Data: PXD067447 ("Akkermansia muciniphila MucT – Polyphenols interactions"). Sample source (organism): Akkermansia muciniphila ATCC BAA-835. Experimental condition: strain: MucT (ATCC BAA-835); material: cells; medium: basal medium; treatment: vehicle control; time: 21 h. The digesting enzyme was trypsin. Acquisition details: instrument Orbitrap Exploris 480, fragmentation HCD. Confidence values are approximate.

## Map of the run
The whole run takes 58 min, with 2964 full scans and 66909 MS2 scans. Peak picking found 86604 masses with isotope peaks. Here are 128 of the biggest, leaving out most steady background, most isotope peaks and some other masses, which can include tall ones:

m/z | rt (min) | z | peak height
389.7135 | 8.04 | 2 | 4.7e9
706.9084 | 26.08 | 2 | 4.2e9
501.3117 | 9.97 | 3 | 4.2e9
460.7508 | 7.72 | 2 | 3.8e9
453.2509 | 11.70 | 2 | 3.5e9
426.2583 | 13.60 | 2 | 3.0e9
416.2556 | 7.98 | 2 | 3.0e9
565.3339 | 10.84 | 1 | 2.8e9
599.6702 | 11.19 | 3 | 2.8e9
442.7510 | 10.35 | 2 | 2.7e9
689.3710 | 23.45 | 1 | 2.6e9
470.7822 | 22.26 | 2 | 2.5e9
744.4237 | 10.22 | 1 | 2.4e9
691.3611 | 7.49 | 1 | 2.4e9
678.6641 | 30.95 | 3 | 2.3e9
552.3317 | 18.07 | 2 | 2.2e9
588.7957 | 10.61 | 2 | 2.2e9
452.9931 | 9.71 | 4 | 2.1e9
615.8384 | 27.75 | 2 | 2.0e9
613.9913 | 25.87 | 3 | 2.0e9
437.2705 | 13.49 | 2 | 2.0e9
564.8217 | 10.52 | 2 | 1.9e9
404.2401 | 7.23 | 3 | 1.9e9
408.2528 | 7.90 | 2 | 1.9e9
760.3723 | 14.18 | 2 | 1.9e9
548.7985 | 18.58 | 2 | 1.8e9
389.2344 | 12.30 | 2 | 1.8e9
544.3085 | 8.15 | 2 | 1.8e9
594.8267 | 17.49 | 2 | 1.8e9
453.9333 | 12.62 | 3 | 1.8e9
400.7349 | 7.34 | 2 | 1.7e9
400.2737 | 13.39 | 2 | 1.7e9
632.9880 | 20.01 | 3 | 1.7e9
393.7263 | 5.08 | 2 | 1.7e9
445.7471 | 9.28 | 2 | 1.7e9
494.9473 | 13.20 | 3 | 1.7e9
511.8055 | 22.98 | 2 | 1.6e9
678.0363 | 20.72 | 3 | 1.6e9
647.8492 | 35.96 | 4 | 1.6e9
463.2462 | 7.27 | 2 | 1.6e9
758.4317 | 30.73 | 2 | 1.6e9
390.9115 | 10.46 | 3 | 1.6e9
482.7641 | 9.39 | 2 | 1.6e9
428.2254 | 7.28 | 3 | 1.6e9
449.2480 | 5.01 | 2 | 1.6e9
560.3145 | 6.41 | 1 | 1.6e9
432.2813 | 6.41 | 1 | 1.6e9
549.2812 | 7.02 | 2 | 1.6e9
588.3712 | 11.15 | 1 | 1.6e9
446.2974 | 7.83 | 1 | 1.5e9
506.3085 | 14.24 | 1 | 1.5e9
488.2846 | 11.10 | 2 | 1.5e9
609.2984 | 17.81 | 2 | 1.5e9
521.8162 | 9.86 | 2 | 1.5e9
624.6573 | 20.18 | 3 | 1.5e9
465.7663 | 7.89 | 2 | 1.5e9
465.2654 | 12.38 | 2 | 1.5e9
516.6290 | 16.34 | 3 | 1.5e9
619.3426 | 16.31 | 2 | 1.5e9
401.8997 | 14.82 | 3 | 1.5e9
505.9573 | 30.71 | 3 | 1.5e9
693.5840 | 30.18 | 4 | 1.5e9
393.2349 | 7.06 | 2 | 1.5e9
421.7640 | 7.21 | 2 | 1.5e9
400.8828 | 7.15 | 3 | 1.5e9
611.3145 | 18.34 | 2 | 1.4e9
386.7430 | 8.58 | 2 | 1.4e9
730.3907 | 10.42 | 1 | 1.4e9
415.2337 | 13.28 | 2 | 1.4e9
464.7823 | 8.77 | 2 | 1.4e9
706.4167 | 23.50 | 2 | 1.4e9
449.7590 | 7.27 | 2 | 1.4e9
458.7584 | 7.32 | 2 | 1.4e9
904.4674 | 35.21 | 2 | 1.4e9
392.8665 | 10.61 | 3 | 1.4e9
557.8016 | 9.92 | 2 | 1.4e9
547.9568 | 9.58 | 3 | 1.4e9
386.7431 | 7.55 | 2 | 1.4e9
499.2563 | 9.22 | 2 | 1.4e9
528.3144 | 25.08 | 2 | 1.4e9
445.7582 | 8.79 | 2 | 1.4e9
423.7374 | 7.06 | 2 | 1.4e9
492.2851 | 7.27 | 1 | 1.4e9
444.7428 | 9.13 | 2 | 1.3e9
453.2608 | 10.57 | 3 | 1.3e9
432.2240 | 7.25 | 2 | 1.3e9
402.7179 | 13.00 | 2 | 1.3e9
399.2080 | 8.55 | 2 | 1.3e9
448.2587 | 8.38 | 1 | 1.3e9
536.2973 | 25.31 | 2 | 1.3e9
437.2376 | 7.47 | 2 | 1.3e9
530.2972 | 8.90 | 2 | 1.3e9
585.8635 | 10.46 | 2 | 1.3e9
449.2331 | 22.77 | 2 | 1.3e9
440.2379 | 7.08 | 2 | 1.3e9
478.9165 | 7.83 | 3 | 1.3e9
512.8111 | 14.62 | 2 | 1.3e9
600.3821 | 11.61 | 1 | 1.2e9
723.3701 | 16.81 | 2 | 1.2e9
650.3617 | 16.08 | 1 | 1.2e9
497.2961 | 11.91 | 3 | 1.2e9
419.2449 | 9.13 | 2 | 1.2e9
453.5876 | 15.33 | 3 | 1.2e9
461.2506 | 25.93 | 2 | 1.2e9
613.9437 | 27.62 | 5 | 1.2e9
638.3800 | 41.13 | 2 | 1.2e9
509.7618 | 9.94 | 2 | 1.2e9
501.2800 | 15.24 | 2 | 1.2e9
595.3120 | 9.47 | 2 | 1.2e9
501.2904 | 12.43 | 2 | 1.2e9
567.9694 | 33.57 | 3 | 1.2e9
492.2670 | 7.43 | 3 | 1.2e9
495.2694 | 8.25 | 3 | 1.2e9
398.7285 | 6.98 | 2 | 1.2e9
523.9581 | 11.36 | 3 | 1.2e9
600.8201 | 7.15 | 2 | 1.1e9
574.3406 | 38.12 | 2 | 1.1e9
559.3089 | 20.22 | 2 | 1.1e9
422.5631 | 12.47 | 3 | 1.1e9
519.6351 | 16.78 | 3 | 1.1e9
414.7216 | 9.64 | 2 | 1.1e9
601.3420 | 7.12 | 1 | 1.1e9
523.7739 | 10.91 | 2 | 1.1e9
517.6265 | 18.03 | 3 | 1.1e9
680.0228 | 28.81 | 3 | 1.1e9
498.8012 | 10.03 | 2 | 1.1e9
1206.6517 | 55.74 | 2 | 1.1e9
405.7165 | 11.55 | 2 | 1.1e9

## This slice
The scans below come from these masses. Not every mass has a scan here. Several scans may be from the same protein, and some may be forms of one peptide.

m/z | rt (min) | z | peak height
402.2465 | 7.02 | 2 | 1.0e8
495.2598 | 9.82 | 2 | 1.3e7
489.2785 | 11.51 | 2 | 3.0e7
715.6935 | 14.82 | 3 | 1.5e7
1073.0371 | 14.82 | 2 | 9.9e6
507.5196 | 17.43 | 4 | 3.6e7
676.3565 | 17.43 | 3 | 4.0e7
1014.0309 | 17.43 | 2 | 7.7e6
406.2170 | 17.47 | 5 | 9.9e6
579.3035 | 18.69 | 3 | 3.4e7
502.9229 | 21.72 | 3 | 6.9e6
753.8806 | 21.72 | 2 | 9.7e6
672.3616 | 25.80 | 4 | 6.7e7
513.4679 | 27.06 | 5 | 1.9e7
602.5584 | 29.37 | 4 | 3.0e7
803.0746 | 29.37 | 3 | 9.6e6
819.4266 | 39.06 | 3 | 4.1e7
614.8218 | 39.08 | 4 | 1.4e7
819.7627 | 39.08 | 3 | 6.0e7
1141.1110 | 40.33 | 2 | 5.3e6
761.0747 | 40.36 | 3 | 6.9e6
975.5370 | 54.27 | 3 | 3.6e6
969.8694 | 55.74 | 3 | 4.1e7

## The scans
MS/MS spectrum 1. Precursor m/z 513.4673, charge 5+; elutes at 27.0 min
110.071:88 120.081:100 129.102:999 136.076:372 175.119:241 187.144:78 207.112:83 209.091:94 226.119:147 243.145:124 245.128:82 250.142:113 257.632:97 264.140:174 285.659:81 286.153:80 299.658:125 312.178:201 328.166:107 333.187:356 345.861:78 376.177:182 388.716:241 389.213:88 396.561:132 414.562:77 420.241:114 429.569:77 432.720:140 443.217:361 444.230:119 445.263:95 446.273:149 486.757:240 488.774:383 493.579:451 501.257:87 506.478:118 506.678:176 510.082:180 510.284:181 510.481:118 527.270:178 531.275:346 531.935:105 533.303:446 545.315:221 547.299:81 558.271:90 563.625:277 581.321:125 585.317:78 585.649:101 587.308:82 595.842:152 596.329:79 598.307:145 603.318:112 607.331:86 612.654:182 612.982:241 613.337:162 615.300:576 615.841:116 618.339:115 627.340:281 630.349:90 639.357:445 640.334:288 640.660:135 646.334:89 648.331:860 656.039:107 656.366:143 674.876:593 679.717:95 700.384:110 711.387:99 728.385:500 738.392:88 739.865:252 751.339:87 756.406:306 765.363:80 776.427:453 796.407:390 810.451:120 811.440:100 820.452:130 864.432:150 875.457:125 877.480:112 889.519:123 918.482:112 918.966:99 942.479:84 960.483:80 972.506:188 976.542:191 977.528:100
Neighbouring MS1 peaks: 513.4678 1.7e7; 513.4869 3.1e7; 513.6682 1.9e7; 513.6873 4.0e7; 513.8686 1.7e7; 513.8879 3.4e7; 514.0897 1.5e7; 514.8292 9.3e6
What each peak is: 175.119 (y1), 312.178 (y2), 443.217 (y3), 257.632 (y4++), 627.340 (y5), 875.457 (y7), 972.506 (y8), 486.757 (y8++), 444.230 (b3), 501.257 (b4), 615.300 (b6), 728.385 (b7), 942.479 (b9), 739.865 (b13++), 493.579 (b13+++), 796.407 (b14++), 531.275 (b14+++), 563.625 (b15+++), 612.654 (b16+++), 646.334 (b17+++), 960.483 (b17-NH3++), 587.308 (a6), 700.384 (a7), 110.071 (imm. H), 120.081 (imm. F), 612.982 (b16+++ isotope)
Peptide call: RWTGGGIVDHRQDIPFTLAMHR (0.99)
Protein: Lipoate-protein ligase A-like protein (Amuc_1526, B2ULG0)
Probably mixed in: NKFHALVNKYASTLSIKDSLSAR (5+, m/z 513.49): 243.145 (b2), 333.187 (y3), 446.273 (y4), 527.270 (b4), 533.303 (y5), 598.307 (b5), 648.331 (y6), 776.427 (y7), 976.542 (y9)

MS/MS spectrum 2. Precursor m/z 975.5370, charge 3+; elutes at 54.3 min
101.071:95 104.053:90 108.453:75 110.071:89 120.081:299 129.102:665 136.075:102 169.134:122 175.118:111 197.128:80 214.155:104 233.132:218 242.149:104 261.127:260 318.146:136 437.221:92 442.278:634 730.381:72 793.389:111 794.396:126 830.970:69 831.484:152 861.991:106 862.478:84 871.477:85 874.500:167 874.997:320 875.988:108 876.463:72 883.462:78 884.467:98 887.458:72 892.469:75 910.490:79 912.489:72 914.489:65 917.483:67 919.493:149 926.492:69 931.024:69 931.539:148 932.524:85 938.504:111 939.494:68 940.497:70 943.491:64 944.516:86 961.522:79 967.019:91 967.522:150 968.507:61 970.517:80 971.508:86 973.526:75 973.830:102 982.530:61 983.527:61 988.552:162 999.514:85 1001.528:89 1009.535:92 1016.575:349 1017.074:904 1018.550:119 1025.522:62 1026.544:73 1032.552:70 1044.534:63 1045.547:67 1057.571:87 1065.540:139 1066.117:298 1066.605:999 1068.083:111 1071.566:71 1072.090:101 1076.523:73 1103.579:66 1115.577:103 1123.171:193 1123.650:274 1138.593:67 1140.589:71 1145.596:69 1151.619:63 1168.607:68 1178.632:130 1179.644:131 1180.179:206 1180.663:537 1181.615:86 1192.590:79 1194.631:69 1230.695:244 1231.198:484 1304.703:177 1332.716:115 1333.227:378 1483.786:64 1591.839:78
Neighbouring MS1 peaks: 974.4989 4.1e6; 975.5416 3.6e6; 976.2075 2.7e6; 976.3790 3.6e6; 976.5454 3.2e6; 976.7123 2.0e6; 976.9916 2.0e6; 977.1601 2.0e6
What each peak is: no assignments
Peptide call: not identified

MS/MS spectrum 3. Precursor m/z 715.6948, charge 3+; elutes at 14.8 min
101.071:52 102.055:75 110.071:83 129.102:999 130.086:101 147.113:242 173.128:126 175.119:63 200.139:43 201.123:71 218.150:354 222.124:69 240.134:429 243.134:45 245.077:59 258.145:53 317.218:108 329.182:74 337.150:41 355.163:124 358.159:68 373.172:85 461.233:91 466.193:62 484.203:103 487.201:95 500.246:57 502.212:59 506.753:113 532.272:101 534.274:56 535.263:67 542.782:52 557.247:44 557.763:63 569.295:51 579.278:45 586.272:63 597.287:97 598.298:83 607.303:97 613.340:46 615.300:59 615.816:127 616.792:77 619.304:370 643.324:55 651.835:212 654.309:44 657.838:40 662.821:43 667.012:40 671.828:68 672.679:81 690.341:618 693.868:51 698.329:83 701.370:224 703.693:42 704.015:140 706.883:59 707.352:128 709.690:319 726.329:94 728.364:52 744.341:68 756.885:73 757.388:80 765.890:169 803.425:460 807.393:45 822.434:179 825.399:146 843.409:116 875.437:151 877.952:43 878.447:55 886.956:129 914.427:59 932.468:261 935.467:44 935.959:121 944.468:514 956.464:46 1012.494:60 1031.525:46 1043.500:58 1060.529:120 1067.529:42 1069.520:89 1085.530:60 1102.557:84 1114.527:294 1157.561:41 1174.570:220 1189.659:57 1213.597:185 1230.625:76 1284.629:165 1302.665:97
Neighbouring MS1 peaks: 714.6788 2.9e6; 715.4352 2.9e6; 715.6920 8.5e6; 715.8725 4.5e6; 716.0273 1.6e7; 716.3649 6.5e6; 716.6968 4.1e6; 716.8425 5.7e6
What each peak is: 147.113 (y1), 218.150 (y2), 461.233 (y4), 532.272 (y5), 619.304 (y6), 690.341 (y7), 803.425 (y8), 932.468 (y9), 1060.529 (y10), 1174.570 (y11), 1302.665 (y12), 651.835 (y12++), 701.370 (y13++), 765.890 (y14++), 822.434 (y15++), 886.956 (y16++), 944.468 (y17++), 672.679 (y18+++), 258.145 (b2), 373.172 (b3), 502.212 (b4), 615.300 (b5), 744.341 (b6), 843.409 (b7), 1213.597 (b10), 607.303 (b10++), 671.828 (b11++), 728.364 (b12++), 129.102 (y1-H2O), 130.086 (y1-NH3), 200.139 (y2-H2O), 201.123 (y2-NH3), 329.182 (y3-H2O), 1043.500 (y10-NH3), 579.278 (y11-NH3++), 643.324 (y12-NH3++), 756.885 (y14-H2O++), 877.952 (y16-H2O++), 878.447 (y16-NH3++), 935.467 (y17-H2O++), 935.959 (y17-NH3++), 240.134 (b2-H2O), 355.163 (b3-H2O), 484.203 (b4-H2O), 597.287 (b5-H2O), 726.329 (b6-H2O), 825.399 (b7-H2O), 1067.529 (b9-H2O), 534.274 (b9-H2O++), 598.298 (b10-H2O++), 662.821 (b11-H2O++), 102.055 (a1), 709.690 (parent-H2O+++), 243.134 (EL internal), 245.077 (DE internal), 358.159 (DEL internal), 487.201 (DELE internal), 500.246 (KNQE internal), 101.071 (imm. Q), 757.388 (y14-H2O++ isotope)
Peptide call: EKDELEVKNQELASANEAK (0.99)
Protein: Uncharacterized protein (Amuc_1229, B2URG9)
Probably mixed in: TVQAWREQDVAK (2+, m/z 715.87): 317.218 (y3), 1031.525 (y8), 1102.557 (y9), 1114.527 (b9), 1230.625 (y10), 1284.629 (b11)

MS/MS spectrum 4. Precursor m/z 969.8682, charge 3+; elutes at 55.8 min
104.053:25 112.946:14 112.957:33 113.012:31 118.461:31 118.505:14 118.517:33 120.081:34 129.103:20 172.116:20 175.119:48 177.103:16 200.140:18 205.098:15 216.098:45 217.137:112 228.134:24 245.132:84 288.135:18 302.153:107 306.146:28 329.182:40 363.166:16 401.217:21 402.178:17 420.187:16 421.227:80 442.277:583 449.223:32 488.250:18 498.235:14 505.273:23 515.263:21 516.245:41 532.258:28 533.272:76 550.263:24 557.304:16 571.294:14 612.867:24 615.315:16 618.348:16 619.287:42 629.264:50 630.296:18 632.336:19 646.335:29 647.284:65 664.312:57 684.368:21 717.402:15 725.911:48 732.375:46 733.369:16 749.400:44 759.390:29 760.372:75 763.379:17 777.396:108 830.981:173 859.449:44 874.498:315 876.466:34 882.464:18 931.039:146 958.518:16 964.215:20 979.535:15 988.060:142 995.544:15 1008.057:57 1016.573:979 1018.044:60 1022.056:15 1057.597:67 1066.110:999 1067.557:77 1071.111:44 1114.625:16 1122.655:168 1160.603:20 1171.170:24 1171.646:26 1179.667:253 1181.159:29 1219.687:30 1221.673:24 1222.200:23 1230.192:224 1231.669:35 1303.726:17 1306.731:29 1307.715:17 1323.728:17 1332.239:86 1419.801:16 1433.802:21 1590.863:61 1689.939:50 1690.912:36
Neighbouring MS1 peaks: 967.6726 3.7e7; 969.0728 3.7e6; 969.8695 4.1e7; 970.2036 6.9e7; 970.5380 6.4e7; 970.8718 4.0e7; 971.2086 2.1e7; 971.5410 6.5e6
What each peak is: 175.119 (y1), 442.277 (y4), 557.304 (y5), 612.867 (y10++), 725.911 (y12++), 830.981 (y14++), 874.498 (y15++), 931.039 (y16++), 988.060 (y17++), 1016.573 (y18++), 1066.110 (y19++), 1122.655 (y20++), 1179.667 (y21++), 1230.192 (y22++), 1303.726 (y23++), 1332.239 (y24++), 245.132 (b2), 302.153 (b3), 449.223 (b4), 664.312 (b6), 777.396 (b7), 876.466 (b8), 882.464 (y7-NH3), 995.544 (y8-NH3), 1433.802 (y12-NH3), 717.402 (y12-NH3++), 1008.057 (y18-NH3++), 1057.597 (y19-NH3++), 1221.673 (y22-NH3++), 1323.728 (y24-NH3++), 532.258 (b5-H2O), 647.284 (b6-NH3), 759.390 (b7-H2O), 760.372 (b7-NH3), 217.137 (a2), 421.227 (a4), 749.400 (a7), 177.103 (GF-CO internal), 200.140 (NI-CO internal), 205.098 (GF internal), 216.098 (TN internal), 228.134 (NI internal), 288.135 (GFT-H2O internal), 306.146 (GFT internal), 329.182 (TNI internal), 363.166 (FTN internal), 420.187 (GFTN internal), 104.053 (imm. M), 120.081 (imm. F)
Peptide call: MLGFTNIVGNLSPLPELVLWRDPVAR (0.99)
Protein: Lipoate-protein ligase A-like protein (Amuc_1526, B2ULG0)

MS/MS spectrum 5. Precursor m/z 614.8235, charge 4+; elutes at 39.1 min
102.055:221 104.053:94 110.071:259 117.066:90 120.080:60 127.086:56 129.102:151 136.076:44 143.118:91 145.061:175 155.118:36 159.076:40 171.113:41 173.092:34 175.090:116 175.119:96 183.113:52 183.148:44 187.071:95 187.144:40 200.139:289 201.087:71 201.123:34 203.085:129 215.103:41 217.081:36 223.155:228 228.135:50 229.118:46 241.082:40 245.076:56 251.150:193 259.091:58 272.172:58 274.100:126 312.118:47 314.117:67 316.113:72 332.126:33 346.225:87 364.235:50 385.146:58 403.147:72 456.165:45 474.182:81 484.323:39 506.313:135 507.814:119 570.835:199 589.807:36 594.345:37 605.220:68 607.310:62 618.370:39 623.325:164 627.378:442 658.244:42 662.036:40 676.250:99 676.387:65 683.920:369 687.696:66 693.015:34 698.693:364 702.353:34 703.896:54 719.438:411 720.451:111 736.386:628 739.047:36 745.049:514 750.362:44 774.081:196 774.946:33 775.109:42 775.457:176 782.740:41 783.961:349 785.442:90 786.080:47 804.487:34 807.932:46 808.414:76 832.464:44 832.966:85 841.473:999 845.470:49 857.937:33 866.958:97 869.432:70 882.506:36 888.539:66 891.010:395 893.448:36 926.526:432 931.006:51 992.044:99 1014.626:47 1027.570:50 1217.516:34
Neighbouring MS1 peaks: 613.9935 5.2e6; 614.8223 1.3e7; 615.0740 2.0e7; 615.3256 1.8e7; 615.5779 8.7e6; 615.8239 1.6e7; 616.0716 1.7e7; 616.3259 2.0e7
What each peak is: 175.119 (y1), 484.323 (y4), 506.313 (y8++), 570.835 (y9++), 627.378 (y10++), 683.920 (y11++), 719.438 (y12++), 783.961 (y13++), 841.473 (y14++), 891.010 (y15++), 594.345 (y15+++), 926.526 (y16++), 992.044 (y17++), 1027.570 (y18++), 145.061 (b2), 274.100 (b3), 403.147 (b4), 474.182 (b5), 605.220 (b6), 618.370 (y10-H2O++), 774.946 (y13-H2O++), 832.464 (y14-H2O++), 832.966 (y14-NH3++), 658.244 (b7-H2O), 117.066 (a2), 143.118 (AV-CO internal), 159.076 (GE-CO internal), 171.113 (AV internal), 173.092 (EA-CO internal), 175.090 (AM-CO internal), 187.071 (GE internal), 201.087 (EA internal), 203.085 (AM internal), 215.103 (VD internal), 217.081 (DE-CO internal), 241.082 (EE-H2O internal), 245.076 (DE internal), 259.091 (EE internal), 314.117 (EAM-H2O internal), 316.113 (GEE internal), 332.126 (EAM internal), 102.055 (imm. E), 104.053 (imm. M)
Peptide call: SGEEAMAVDEALLEWGRKPVLR (0.99)
Protein: Lipoate-protein ligase A-like protein (Amuc_1526, B2ULG0)

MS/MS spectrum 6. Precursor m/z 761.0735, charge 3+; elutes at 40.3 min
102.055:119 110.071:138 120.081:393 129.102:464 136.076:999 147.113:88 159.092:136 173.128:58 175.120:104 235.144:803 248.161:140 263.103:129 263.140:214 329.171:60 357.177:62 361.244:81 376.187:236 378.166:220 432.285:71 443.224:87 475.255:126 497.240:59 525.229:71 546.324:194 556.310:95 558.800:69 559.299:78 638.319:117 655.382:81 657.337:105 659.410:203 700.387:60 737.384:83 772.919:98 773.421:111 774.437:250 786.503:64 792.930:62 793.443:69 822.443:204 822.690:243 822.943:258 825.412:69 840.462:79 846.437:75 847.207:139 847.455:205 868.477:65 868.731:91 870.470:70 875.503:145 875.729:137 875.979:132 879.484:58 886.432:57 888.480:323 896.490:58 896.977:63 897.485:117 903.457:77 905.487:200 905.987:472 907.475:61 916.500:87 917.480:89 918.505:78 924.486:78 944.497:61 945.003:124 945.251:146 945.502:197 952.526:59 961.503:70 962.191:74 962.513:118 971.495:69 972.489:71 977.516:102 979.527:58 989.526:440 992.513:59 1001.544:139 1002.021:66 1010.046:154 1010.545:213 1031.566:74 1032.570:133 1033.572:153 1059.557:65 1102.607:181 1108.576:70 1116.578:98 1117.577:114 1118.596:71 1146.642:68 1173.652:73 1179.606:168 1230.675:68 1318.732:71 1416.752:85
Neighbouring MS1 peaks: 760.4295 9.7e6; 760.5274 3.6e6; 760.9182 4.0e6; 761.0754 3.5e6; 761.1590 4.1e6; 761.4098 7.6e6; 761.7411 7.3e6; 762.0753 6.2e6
What each peak is: 147.113 (y1), 248.161 (y2), 361.244 (y3), 432.285 (y4), 546.324 (y5), 659.410 (y6), 774.437 (y7), 888.480 (y8), 989.526 (y9), 1102.607 (y10), 1173.652 (y11), 1416.752 (y13), 772.919 (y14++), 822.443 (y15++), 952.526 (y17++), 1010.046 (y18++), 263.140 (b2), 378.166 (b3), 525.229 (b4), 638.319 (b5), 737.384 (b6), 979.527 (b8), 1108.576 (b9), 1179.606 (b10), 129.102 (y1-H2O), 870.470 (y8-H2O), 972.489 (y9-NH3), 961.503 (b8-H2O), 962.513 (b8-NH3), 235.144 (a2), 497.240 (a4), 263.103 (DF internal), 376.187 (DFL internal), 443.224 (KNEA internal), 475.255 (VDFL internal), 102.055 (imm. E), 120.081 (imm. F), 136.076 (imm. Y), 773.421 (y14++ isotope), 822.943 (y15++ isotope), 1010.545 (y18++ isotope)
Peptide call: YVDFLVKNEALTNDINALTK (0.99)
Protein: Uncharacterized protein (Amuc_1229, B2URG9)
Probably mixed in: GVIVRAQDGYGLPEWIRISIGTPAENAR (4+, m/z 760.41): 175.120 (y1), 657.337 (y6), 896.490 (b9), 1059.557 (b10), 1116.578 (b11)

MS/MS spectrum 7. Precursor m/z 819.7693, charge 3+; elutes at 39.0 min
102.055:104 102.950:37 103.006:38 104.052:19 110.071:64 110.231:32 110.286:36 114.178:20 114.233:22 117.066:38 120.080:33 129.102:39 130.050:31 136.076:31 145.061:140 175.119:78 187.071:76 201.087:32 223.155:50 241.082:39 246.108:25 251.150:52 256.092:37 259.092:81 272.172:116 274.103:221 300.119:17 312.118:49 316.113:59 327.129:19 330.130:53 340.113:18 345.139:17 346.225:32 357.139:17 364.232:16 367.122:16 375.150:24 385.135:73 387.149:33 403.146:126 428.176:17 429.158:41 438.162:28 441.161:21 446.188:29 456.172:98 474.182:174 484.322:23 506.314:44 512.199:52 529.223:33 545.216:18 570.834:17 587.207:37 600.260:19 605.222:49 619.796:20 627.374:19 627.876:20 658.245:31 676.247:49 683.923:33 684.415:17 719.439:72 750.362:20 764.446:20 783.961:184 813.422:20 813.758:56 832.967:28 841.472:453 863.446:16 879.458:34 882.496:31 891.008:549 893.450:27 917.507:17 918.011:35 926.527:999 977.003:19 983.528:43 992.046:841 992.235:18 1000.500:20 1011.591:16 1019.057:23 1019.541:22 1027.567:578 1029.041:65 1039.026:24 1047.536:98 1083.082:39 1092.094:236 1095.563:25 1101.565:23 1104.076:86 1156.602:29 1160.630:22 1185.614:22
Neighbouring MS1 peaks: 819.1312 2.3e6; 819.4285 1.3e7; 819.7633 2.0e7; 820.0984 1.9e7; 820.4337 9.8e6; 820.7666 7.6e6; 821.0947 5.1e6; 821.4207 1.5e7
What each peak is: 175.119 (y1), 484.322 (y4), 506.314 (y8++), 570.834 (y9++), 627.374 (y10++), 683.923 (y11++), 719.439 (y12++), 783.961 (y13++), 841.472 (y14++), 891.008 (y15++), 926.527 (y16++), 992.046 (y17++), 1027.567 (y18++), 1092.094 (y19++), 1156.602 (y20++), 145.061 (b2), 274.103 (b3), 403.146 (b4), 474.182 (b5), 605.222 (b6), 832.967 (y14-NH3++), 882.496 (y15-NH3++), 918.011 (y16-NH3++), 983.528 (y17-NH3++), 1019.057 (y18-NH3++), 1083.082 (y19-H2O++), 256.092 (b3-H2O), 385.135 (b4-H2O), 456.172 (b5-H2O), 587.207 (b6-H2O), 658.245 (b7-H2O), 117.066 (a2), 246.108 (a3), 375.150 (a4), 446.188 (a5), 813.422 (parent-H2O+++), 813.758 (parent-NH3+++), 187.071 (GE internal), 201.087 (EA internal), 241.082 (EE-H2O internal), 259.092 (EE internal), 312.118 (EEA-H2O internal), 316.113 (GEE internal), 330.130 (EEA internal), 387.149 (GEEA internal), 102.055 (imm. E), 104.052 (imm. M), 627.876 (y10++ isotope)
Peptide call: SGEEAMAVDEALLEWGRKPVLR selected as M+1 (0.90)
Protein: Lipoate-protein ligase A-like protein (Amuc_1526, B2ULG0)

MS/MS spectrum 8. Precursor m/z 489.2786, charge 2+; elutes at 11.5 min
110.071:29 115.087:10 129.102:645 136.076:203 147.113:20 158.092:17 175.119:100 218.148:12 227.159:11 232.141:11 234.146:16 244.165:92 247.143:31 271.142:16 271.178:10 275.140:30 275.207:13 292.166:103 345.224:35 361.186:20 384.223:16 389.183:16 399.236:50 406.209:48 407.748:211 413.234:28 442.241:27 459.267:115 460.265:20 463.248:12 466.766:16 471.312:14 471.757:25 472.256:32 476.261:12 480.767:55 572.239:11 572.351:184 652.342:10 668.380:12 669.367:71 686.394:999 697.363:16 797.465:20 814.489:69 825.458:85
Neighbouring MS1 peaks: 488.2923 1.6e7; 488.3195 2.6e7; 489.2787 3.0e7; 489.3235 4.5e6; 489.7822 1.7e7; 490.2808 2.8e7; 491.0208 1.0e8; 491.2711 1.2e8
What each peak is: 175.119 (y1), 345.224 (y3), 459.267 (y4), 572.351 (y5), 686.394 (y6), 814.489 (y7), 407.748 (y7++), 292.166 (b2), 406.209 (b3), 158.092 (y1-NH3), 271.178 (y2-NH3), 442.241 (y4-NH3), 669.367 (y6-NH3), 797.465 (y7-NH3), 399.236 (y7-NH3++), 275.140 (b2-NH3), 389.183 (b3-NH3), 480.767 (parent-NH3++), 136.076 (imm. Y)
Peptide call: YKNLNGLR (0.99)
Protein: Uncharacterized protein (Amuc_1229, B2URG9)

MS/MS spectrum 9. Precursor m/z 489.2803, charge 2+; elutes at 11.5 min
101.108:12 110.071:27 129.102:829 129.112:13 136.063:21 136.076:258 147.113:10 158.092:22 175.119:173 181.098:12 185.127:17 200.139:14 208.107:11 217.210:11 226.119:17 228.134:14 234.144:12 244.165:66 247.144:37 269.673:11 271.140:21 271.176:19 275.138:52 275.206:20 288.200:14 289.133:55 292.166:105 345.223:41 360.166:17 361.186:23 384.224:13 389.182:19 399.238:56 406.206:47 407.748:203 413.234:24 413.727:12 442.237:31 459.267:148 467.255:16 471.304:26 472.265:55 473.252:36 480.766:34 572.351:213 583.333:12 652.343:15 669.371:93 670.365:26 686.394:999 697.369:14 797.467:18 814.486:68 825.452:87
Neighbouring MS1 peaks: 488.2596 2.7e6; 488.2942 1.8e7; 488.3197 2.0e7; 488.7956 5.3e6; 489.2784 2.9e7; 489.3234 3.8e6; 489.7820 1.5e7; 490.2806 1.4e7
The same precursor as scan 8 and at about the same time. Recurring here: that scan's b3, y1, y3, y4, y5, y6, y7 and y7++.
What each peak is: 175.119 (y1), 288.200 (y2), 345.223 (y3), 459.267 (y4), 572.351 (y5), 686.394 (y6), 814.486 (y7), 407.748 (y7++), 292.166 (b2), 406.206 (b3), 158.092 (y1-NH3), 271.176 (y2-NH3), 442.237 (y4-NH3), 669.371 (y6-NH3), 797.467 (y7-NH3), 399.238 (y7-NH3++), 275.138 (b2-NH3), 389.182 (b3-NH3), 480.766 (parent-NH3++), 200.139 (NL-CO internal), 228.134 (NL internal), 101.108 (imm. K), 129.112 (imm. R), 136.076 (imm. Y)
Peptide call: YKNLNGLR (0.99)
Protein: Uncharacterized protein (Amuc_1229, B2URG9)

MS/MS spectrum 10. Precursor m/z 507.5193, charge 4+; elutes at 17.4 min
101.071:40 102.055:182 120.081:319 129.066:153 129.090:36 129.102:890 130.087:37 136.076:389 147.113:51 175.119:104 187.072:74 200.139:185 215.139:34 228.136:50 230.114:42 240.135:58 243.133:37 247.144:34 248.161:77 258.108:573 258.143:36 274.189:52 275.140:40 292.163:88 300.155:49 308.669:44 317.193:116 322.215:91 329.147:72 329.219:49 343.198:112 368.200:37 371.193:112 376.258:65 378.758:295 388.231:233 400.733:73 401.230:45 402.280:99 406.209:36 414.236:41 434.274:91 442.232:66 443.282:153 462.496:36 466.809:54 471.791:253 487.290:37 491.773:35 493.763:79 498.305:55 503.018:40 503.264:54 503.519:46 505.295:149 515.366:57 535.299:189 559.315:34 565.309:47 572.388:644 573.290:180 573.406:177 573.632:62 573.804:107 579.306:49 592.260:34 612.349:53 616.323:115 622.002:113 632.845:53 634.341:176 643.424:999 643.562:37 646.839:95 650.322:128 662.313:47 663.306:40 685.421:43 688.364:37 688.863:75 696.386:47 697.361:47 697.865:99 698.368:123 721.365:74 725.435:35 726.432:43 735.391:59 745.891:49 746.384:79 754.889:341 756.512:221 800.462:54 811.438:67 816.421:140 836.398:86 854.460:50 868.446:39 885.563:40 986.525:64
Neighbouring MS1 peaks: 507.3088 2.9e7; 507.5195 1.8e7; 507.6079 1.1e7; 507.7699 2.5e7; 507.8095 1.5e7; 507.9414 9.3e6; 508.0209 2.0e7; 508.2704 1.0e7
What each peak is: 147.113 (y1), 248.161 (y2), 376.258 (y3), 505.295 (y4), 634.341 (y5), 735.391 (y6), 368.200 (y6++), 697.865 (y12++), 754.889 (y13++), 811.438 (y14++), 868.446 (y15++), 579.306 (y15+++), 622.002 (y16+++), 292.163 (b2), 406.209 (b3), 646.839 (b11++), 697.361 (b12++), 129.102 (y1-H2O), 130.087 (y1-NH3), 487.290 (y4-H2O), 616.323 (y5-H2O), 308.669 (y5-H2O++), 745.891 (y13-H2O++), 746.384 (y13-NH3++), 275.140 (b2-NH3), 688.364 (b12-H2O++), 688.863 (b12-NH3++), 503.018 (parent-H2O++++), 503.264 (parent-NH3++++), 102.055 (imm. E), 120.081 (imm. F), 136.076 (imm. Y), 503.519 (parent-NH3++++ isotope), 698.368 (y12++ isotope)
Peptide call: YKNLNGLRGEFTEEKTK (0.99)
Protein: Uncharacterized protein (Amuc_1229, B2URG9)
Probably mixed in: SKKEVLDADFAAAR (3+, m/z 507.61): 175.119 (y1), 317.193 (y3), 388.231 (y4), 535.299 (y5), 650.322 (y6), 685.421 (b6), 721.365 (y7)

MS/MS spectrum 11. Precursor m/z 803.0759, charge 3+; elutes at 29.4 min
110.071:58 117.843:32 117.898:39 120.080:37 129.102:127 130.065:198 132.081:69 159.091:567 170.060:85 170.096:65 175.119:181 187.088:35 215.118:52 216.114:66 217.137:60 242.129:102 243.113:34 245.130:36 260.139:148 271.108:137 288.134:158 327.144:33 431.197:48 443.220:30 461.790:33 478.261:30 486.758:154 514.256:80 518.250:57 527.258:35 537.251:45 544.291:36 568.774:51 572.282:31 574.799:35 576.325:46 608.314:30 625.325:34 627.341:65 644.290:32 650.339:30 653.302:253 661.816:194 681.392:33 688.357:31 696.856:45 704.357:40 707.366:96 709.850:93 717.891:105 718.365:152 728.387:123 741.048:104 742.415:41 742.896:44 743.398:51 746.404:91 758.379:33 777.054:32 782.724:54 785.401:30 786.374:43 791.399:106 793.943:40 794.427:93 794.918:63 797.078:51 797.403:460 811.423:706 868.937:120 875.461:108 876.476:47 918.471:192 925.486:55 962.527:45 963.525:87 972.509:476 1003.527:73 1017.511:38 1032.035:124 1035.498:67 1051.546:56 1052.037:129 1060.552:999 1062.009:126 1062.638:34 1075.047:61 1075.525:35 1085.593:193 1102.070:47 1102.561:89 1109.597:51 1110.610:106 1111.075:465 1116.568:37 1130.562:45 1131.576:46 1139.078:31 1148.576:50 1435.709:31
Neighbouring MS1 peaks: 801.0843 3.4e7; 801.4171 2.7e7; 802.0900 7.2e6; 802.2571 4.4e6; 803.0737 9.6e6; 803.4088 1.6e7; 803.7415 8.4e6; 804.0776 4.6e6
Against scan 1, this peptide measures about 156.09 Da lighter. Recurring here: scan 1's y1, y3, y5, y7, y8 and y8++. Shifted by that mass, divided by the ion's charge: scan 1's b3 to 288.134 (b2 here), b7 to 572.282 (b6 here), b9 to 786.374 (b8 here), b13++ to 661.816 (b12++ here), b14++ to 718.365 (b13++ here).
What each peak is: 175.119 (y1), 443.220 (y3), 514.256 (y4), 627.341 (y5), 728.387 (y6), 875.461 (y7), 972.509 (y8), 486.758 (y8++), 1085.593 (y9), 742.896 (y12++), 811.423 (y13++), 868.937 (y14++), 918.471 (y15++), 1003.527 (y17++), 1032.035 (y18++), 688.357 (y18+++), 1060.552 (y19++), 707.366 (y19+++), 1111.075 (y20++), 741.048 (y20+++), 288.134 (b2), 572.282 (b6), 786.374 (b8), 661.816 (b12++), 1435.709 (b13), 718.365 (b13++), 1051.546 (y19-H2O++), 1052.037 (y19-NH3++), 1102.070 (y20-H2O++), 1102.561 (y20-NH3++), 327.144 (b3-H2O), 653.302 (b12-NH3++), 709.850 (b13-NH3++), 260.139 (a2), 544.291 (a6), 758.379 (a8), 797.078 (parent-H2O+++), 797.403 (parent-NH3+++), 245.130 (PF internal), 537.251 (DHRQ internal), 110.071 (imm. H), 120.080 (imm. F), 159.091 (imm. W), 743.398 (y12++ isotope)
Peptide call: WTGGGIVDHRQDIPFTLAMHR (0.99)
Protein: Lipoate-protein ligase A-like protein (Amuc_1526, B2ULG0)

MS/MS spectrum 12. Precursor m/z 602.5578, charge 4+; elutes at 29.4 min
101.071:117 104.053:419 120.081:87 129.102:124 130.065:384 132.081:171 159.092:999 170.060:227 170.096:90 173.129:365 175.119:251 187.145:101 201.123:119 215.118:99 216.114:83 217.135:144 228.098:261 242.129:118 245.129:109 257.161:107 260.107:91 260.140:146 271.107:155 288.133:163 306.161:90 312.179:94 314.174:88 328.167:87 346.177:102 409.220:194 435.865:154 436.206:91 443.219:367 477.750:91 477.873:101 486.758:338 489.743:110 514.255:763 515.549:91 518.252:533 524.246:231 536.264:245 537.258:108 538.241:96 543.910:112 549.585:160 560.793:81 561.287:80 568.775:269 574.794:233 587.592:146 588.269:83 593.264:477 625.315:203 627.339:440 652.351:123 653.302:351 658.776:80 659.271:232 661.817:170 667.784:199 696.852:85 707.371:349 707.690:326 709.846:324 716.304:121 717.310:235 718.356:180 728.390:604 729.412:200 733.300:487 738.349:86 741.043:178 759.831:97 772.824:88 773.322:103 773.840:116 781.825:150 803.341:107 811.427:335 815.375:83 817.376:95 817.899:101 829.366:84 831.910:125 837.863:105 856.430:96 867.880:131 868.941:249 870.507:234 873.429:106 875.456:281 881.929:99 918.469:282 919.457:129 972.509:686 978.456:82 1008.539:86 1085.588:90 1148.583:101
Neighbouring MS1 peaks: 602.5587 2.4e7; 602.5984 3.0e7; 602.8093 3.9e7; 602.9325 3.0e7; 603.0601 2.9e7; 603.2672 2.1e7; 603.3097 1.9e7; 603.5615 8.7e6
Same neutral mass as scan 11, at another charge and at about the same time. The peaks in common include scan 11's y8, y8++, y9, y13++, y14++, y15++, y19+++ and y20+++.
What each peak is: 175.119 (y1), 312.179 (y2), 443.219 (y3), 514.255 (y4), 627.339 (y5), 314.174 (y5++), 728.390 (y6), 875.456 (y7), 972.509 (y8), 486.758 (y8++), 1085.588 (y9), 811.427 (y13++), 868.941 (y14++), 918.469 (y15++), 707.371 (y19+++), 741.043 (y20+++), 288.133 (b2), 661.817 (b12++), 718.356 (b13++), 477.750 (y8-H2O++), 653.302 (b12-NH3++), 709.846 (b13-NH3++), 831.910 (b15-NH3++), 881.929 (b16-H2O++), 260.140 (a2), 217.135 (PF-CO internal), 245.129 (PF internal), 328.167 (PFT-H2O internal), 346.177 (PFT internal), 101.071 (imm. Q), 104.053 (imm. M), 120.081 (imm. F), 159.092 (imm. W)
Peptide call: WTGGGIVDHRQDIPFTLAMHR (0.99)
Protein: Lipoate-protein ligase A-like protein (Amuc_1526, B2ULG0)

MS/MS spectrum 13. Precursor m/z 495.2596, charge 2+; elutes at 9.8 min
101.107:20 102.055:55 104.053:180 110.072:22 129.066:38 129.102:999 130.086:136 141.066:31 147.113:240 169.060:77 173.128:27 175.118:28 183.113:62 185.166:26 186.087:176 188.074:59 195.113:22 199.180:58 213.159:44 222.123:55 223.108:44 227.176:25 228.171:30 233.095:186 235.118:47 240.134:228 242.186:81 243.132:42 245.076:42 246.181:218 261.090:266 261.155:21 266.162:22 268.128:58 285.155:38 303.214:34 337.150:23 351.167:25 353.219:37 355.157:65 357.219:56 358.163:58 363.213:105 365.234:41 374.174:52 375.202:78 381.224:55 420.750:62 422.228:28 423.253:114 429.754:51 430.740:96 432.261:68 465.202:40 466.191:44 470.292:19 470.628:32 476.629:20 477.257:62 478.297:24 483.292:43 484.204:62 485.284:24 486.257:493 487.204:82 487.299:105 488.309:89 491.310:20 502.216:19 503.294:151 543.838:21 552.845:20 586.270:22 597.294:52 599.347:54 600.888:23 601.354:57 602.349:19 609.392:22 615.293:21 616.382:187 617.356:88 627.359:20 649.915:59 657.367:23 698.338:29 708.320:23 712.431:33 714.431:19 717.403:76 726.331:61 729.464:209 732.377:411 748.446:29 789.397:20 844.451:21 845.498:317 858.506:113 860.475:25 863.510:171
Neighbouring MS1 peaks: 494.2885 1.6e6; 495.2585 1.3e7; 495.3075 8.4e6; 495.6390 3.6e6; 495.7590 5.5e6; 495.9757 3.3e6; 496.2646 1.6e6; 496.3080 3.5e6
Against scan 3, this peptide measures about 1155.56 Da lighter. Shared peaks include scan 3's b4, b5 and y1.
What each peak is: 147.113 (y1), 246.181 (y2), 488.309 (y4), 617.356 (y5), 732.377 (y6), 860.475 (y7), 430.740 (y7++), 502.216 (b4), 615.293 (b5), 129.102 (y1-H2O), 130.086 (y1-NH3), 228.171 (y2-H2O), 470.292 (y4-H2O), 599.347 (y5-H2O), 422.228 (y7-NH3++), 240.134 (b2-H2O), 355.157 (b3-H2O), 484.204 (b4-H2O), 597.294 (b5-H2O), 726.331 (b6-H2O), 102.055 (a1), 486.257 (parent-H2O++), 358.163 (DEL internal), 487.204 (DELE internal), 101.107 (imm. K)
Peptide call: EKDELEVK (0.99)
Protein: Uncharacterized protein (Amuc_1229, B2URG9)
Probably mixed in: MEIIKNNK (2+, m/z 495.28): 261.090 (b2), 261.155 (y2), 374.174 (b3), 503.294 (y4), 616.382 (y5), 729.464 (y6), 858.506 (y7)

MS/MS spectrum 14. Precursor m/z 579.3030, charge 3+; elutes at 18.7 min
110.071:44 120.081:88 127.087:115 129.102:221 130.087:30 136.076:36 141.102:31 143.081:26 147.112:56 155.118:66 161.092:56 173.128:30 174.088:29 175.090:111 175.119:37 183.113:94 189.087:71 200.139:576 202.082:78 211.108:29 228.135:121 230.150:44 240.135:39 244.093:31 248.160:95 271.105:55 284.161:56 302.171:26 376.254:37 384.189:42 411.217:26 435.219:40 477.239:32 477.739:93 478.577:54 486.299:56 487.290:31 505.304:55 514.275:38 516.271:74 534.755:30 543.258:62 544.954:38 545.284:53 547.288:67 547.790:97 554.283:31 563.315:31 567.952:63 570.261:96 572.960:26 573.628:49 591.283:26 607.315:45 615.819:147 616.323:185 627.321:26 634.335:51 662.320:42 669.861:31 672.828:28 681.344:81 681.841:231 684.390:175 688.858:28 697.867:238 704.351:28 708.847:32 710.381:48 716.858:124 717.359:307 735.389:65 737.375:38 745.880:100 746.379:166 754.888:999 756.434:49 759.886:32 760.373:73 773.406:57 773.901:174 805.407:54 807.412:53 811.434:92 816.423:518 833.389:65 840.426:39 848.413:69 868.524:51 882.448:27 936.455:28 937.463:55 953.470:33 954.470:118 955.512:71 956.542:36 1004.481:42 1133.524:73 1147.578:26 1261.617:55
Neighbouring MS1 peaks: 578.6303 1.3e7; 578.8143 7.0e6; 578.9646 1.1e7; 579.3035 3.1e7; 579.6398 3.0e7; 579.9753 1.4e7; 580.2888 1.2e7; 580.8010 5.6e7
Against scan 10, this peptide measures about 291.16 Da lighter. Shared peaks include that scan's y2, y3, y4, y5, y6, y12++, y13++ and y14++.
What each peak is: 147.112 (y1), 248.160 (y2), 376.254 (y3), 505.304 (y4), 634.335 (y5), 735.389 (y6), 882.448 (y7), 534.755 (y9++), 697.867 (y12++), 754.888 (y13++), 811.434 (y14++), 228.135 (b2), 129.102 (y1-H2O), 130.087 (y1-NH3), 230.150 (y2-H2O), 487.290 (y4-H2O), 616.323 (y5-H2O), 688.858 (y12-H2O++), 745.880 (y13-H2O++), 746.379 (y13-NH3++), 211.108 (b2-NH3), 200.139 (a2), 573.628 (parent-NH3+++), 120.081 (imm. F)
Peptide call: NLNGLRGEFTEEKTK (0.99)
Protein: Uncharacterized protein (Amuc_1229, B2URG9)

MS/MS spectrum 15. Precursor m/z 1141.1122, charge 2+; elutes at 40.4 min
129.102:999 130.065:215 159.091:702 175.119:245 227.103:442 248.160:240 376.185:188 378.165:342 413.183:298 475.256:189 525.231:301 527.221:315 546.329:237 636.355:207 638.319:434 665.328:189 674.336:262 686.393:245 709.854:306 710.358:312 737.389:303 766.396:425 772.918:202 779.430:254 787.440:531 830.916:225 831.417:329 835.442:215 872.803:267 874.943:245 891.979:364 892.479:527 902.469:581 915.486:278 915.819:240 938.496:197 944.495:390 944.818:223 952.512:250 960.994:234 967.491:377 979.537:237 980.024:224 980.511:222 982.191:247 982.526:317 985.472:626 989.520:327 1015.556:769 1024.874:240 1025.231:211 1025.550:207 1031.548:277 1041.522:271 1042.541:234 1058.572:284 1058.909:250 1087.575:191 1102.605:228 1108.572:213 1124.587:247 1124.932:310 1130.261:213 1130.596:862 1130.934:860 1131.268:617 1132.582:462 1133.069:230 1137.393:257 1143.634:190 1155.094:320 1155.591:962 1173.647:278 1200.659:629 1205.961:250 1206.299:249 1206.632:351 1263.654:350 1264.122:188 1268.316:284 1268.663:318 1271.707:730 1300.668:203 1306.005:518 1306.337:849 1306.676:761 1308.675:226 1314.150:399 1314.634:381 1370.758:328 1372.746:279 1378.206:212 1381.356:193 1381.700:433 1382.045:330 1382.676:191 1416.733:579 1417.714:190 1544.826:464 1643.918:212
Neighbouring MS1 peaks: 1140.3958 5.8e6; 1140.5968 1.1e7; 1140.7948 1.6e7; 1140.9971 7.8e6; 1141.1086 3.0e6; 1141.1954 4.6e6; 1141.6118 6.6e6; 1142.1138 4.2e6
The same neutral mass as scan 6, at another charge and at about the same time. Recurring here: that scan's y2, y5, y9, y10, y11, y13, y14++ and y17++.
What each peak is: 248.160 (y2), 546.329 (y5), 989.520 (y9), 1102.605 (y10), 1173.647 (y11), 1416.733 (y13), 1544.826 (y14), 772.918 (y14++), 1643.918 (y15), 952.512 (y17++), 378.165 (b3), 525.231 (b4), 638.319 (b5), 737.389 (b6), 979.537 (b8), 1108.572 (b9), 960.994 (b17++), 129.102 (y1-H2O), 1132.582 (parent-NH3++)
Peptide call: YVDFLVKNEALTNDINALTK (0.99)
Protein: Uncharacterized protein (Amuc_1229, B2URG9)

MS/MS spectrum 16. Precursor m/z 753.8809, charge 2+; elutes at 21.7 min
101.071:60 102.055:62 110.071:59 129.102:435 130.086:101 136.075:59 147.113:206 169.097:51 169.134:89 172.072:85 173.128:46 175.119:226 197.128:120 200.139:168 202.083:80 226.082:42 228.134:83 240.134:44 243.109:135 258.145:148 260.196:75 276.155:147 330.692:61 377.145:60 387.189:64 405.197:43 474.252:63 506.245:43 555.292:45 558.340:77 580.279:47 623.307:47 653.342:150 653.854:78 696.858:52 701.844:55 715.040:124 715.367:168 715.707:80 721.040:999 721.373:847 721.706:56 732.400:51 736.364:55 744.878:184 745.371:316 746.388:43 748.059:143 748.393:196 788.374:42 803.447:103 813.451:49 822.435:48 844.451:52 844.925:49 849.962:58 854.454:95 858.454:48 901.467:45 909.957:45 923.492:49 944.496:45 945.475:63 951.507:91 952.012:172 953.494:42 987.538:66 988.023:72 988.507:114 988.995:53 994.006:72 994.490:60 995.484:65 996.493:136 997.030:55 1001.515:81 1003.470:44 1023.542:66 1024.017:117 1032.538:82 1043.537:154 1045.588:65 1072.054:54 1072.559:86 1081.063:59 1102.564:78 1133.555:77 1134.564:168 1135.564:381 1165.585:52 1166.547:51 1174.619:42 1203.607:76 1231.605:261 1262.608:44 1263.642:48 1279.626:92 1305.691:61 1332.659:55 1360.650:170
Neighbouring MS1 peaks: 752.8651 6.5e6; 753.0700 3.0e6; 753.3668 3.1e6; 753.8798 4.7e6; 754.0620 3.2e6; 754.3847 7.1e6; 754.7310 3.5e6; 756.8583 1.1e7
Against scan 14, this peptide measures about 229.14 Da lighter. Shared peaks include scan 14's b2 and y1. Moved by the same mass, divided by the ion's charge: that scan's y5 to 405.197 (y3 here), y6 to 506.245 (y4 here), y14++ to 696.858 (y12++ here).
What each peak is: 147.113 (y1), 276.155 (y2), 405.197 (y3), 506.245 (y4), 995.484 (y8), 1165.585 (y10), 1279.626 (y11), 696.858 (y12++), 228.134 (b2), 854.454 (b8), 1001.515 (b9), 1102.564 (b10), 1231.605 (b11), 1360.650 (b12), 129.102 (y1-H2O), 130.086 (y1-NH3), 258.145 (y2-H2O), 387.189 (y3-H2O), 1262.608 (y11-NH3), 200.139 (a2), 1203.607 (a11), 1332.659 (a12), 744.878 (parent-H2O++), 745.371 (parent-NH3++), 102.055 (imm. E)
Peptide call: NLNGLRGEFTEEK (0.99)
Protein: Uncharacterized protein (Amuc_1229, B2URG9)

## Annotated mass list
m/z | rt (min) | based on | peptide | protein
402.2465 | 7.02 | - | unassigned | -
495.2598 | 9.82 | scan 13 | EKDELEVK | Uncharacterized protein (B2URG9)
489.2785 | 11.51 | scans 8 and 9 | YKNLNGLR | Uncharacterized protein (B2URG9)
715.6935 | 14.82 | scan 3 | EKDELEVKNQELASANEAK | Uncharacterized protein (B2URG9)
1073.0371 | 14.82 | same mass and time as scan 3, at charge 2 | EKDELEVKNQELASANEAK | Uncharacterized protein (B2URG9)
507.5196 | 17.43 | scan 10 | YKNLNGLRGEFTEEKTK | Uncharacterized protein (B2URG9)
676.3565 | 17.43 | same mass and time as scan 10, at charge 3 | YKNLNGLRGEFTEEKTK | Uncharacterized protein (B2URG9)
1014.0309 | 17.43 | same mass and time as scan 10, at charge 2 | YKNLNGLRGEFTEEKTK | Uncharacterized protein (B2URG9)
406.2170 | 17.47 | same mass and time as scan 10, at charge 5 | YKNLNGLRGEFTEEKTK | Uncharacterized protein (B2URG9)
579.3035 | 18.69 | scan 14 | NLNGLRGEFTEEKTK | Uncharacterized protein (B2URG9)
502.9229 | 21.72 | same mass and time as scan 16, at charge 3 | NLNGLRGEFTEEK | Uncharacterized protein (B2URG9)
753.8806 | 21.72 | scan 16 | NLNGLRGEFTEEK | Uncharacterized protein (B2URG9)
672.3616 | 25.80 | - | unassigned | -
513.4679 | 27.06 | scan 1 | RWTGGGIVDHRQDIPFTLAMHR | Lipoate-protein ligase A-like protein (B2ULG0)
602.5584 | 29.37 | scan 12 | WTGGGIVDHRQDIPFTLAMHR | Lipoate-protein ligase A-like protein (B2ULG0)
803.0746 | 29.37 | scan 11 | WTGGGIVDHRQDIPFTLAMHR | Lipoate-protein ligase A-like protein (B2ULG0)
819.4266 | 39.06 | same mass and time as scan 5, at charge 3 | SGEEAMAVDEALLEWGRKPVLR | Lipoate-protein ligase A-like protein (B2ULG0)
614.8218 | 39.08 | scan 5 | SGEEAMAVDEALLEWGRKPVLR | Lipoate-protein ligase A-like protein (B2ULG0)
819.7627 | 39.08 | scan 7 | SGEEAMAVDEALLEWGRKPVLR selected as M+1 | Lipoate-protein ligase A-like protein (B2ULG0)
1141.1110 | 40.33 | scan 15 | YVDFLVKNEALTNDINALTK | Uncharacterized protein (B2URG9)
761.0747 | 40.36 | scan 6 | YVDFLVKNEALTNDINALTK | Uncharacterized protein (B2URG9)
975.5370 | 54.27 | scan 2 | unassigned | -
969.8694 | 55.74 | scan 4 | MLGFTNIVGNLSPLPELVLWRDPVAR | Lipoate-protein ligase A-like protein (B2ULG0)

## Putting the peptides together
- Scans 1, 4, 5, 7, 11 and 12: 4 peptides of Lipoate-protein ligase A-like protein (Amuc_1526, B2ULG0). These scans cover residues 1-48 and 82-103 of its 246 residues.
- Scans 3, 6, 8, 9, 10, 13, 14, 15 and 16: 7 peptides of Uncharacterized protein (Amuc_1229, B2URG9). These scans cover residues 39-94 of its 258 residues.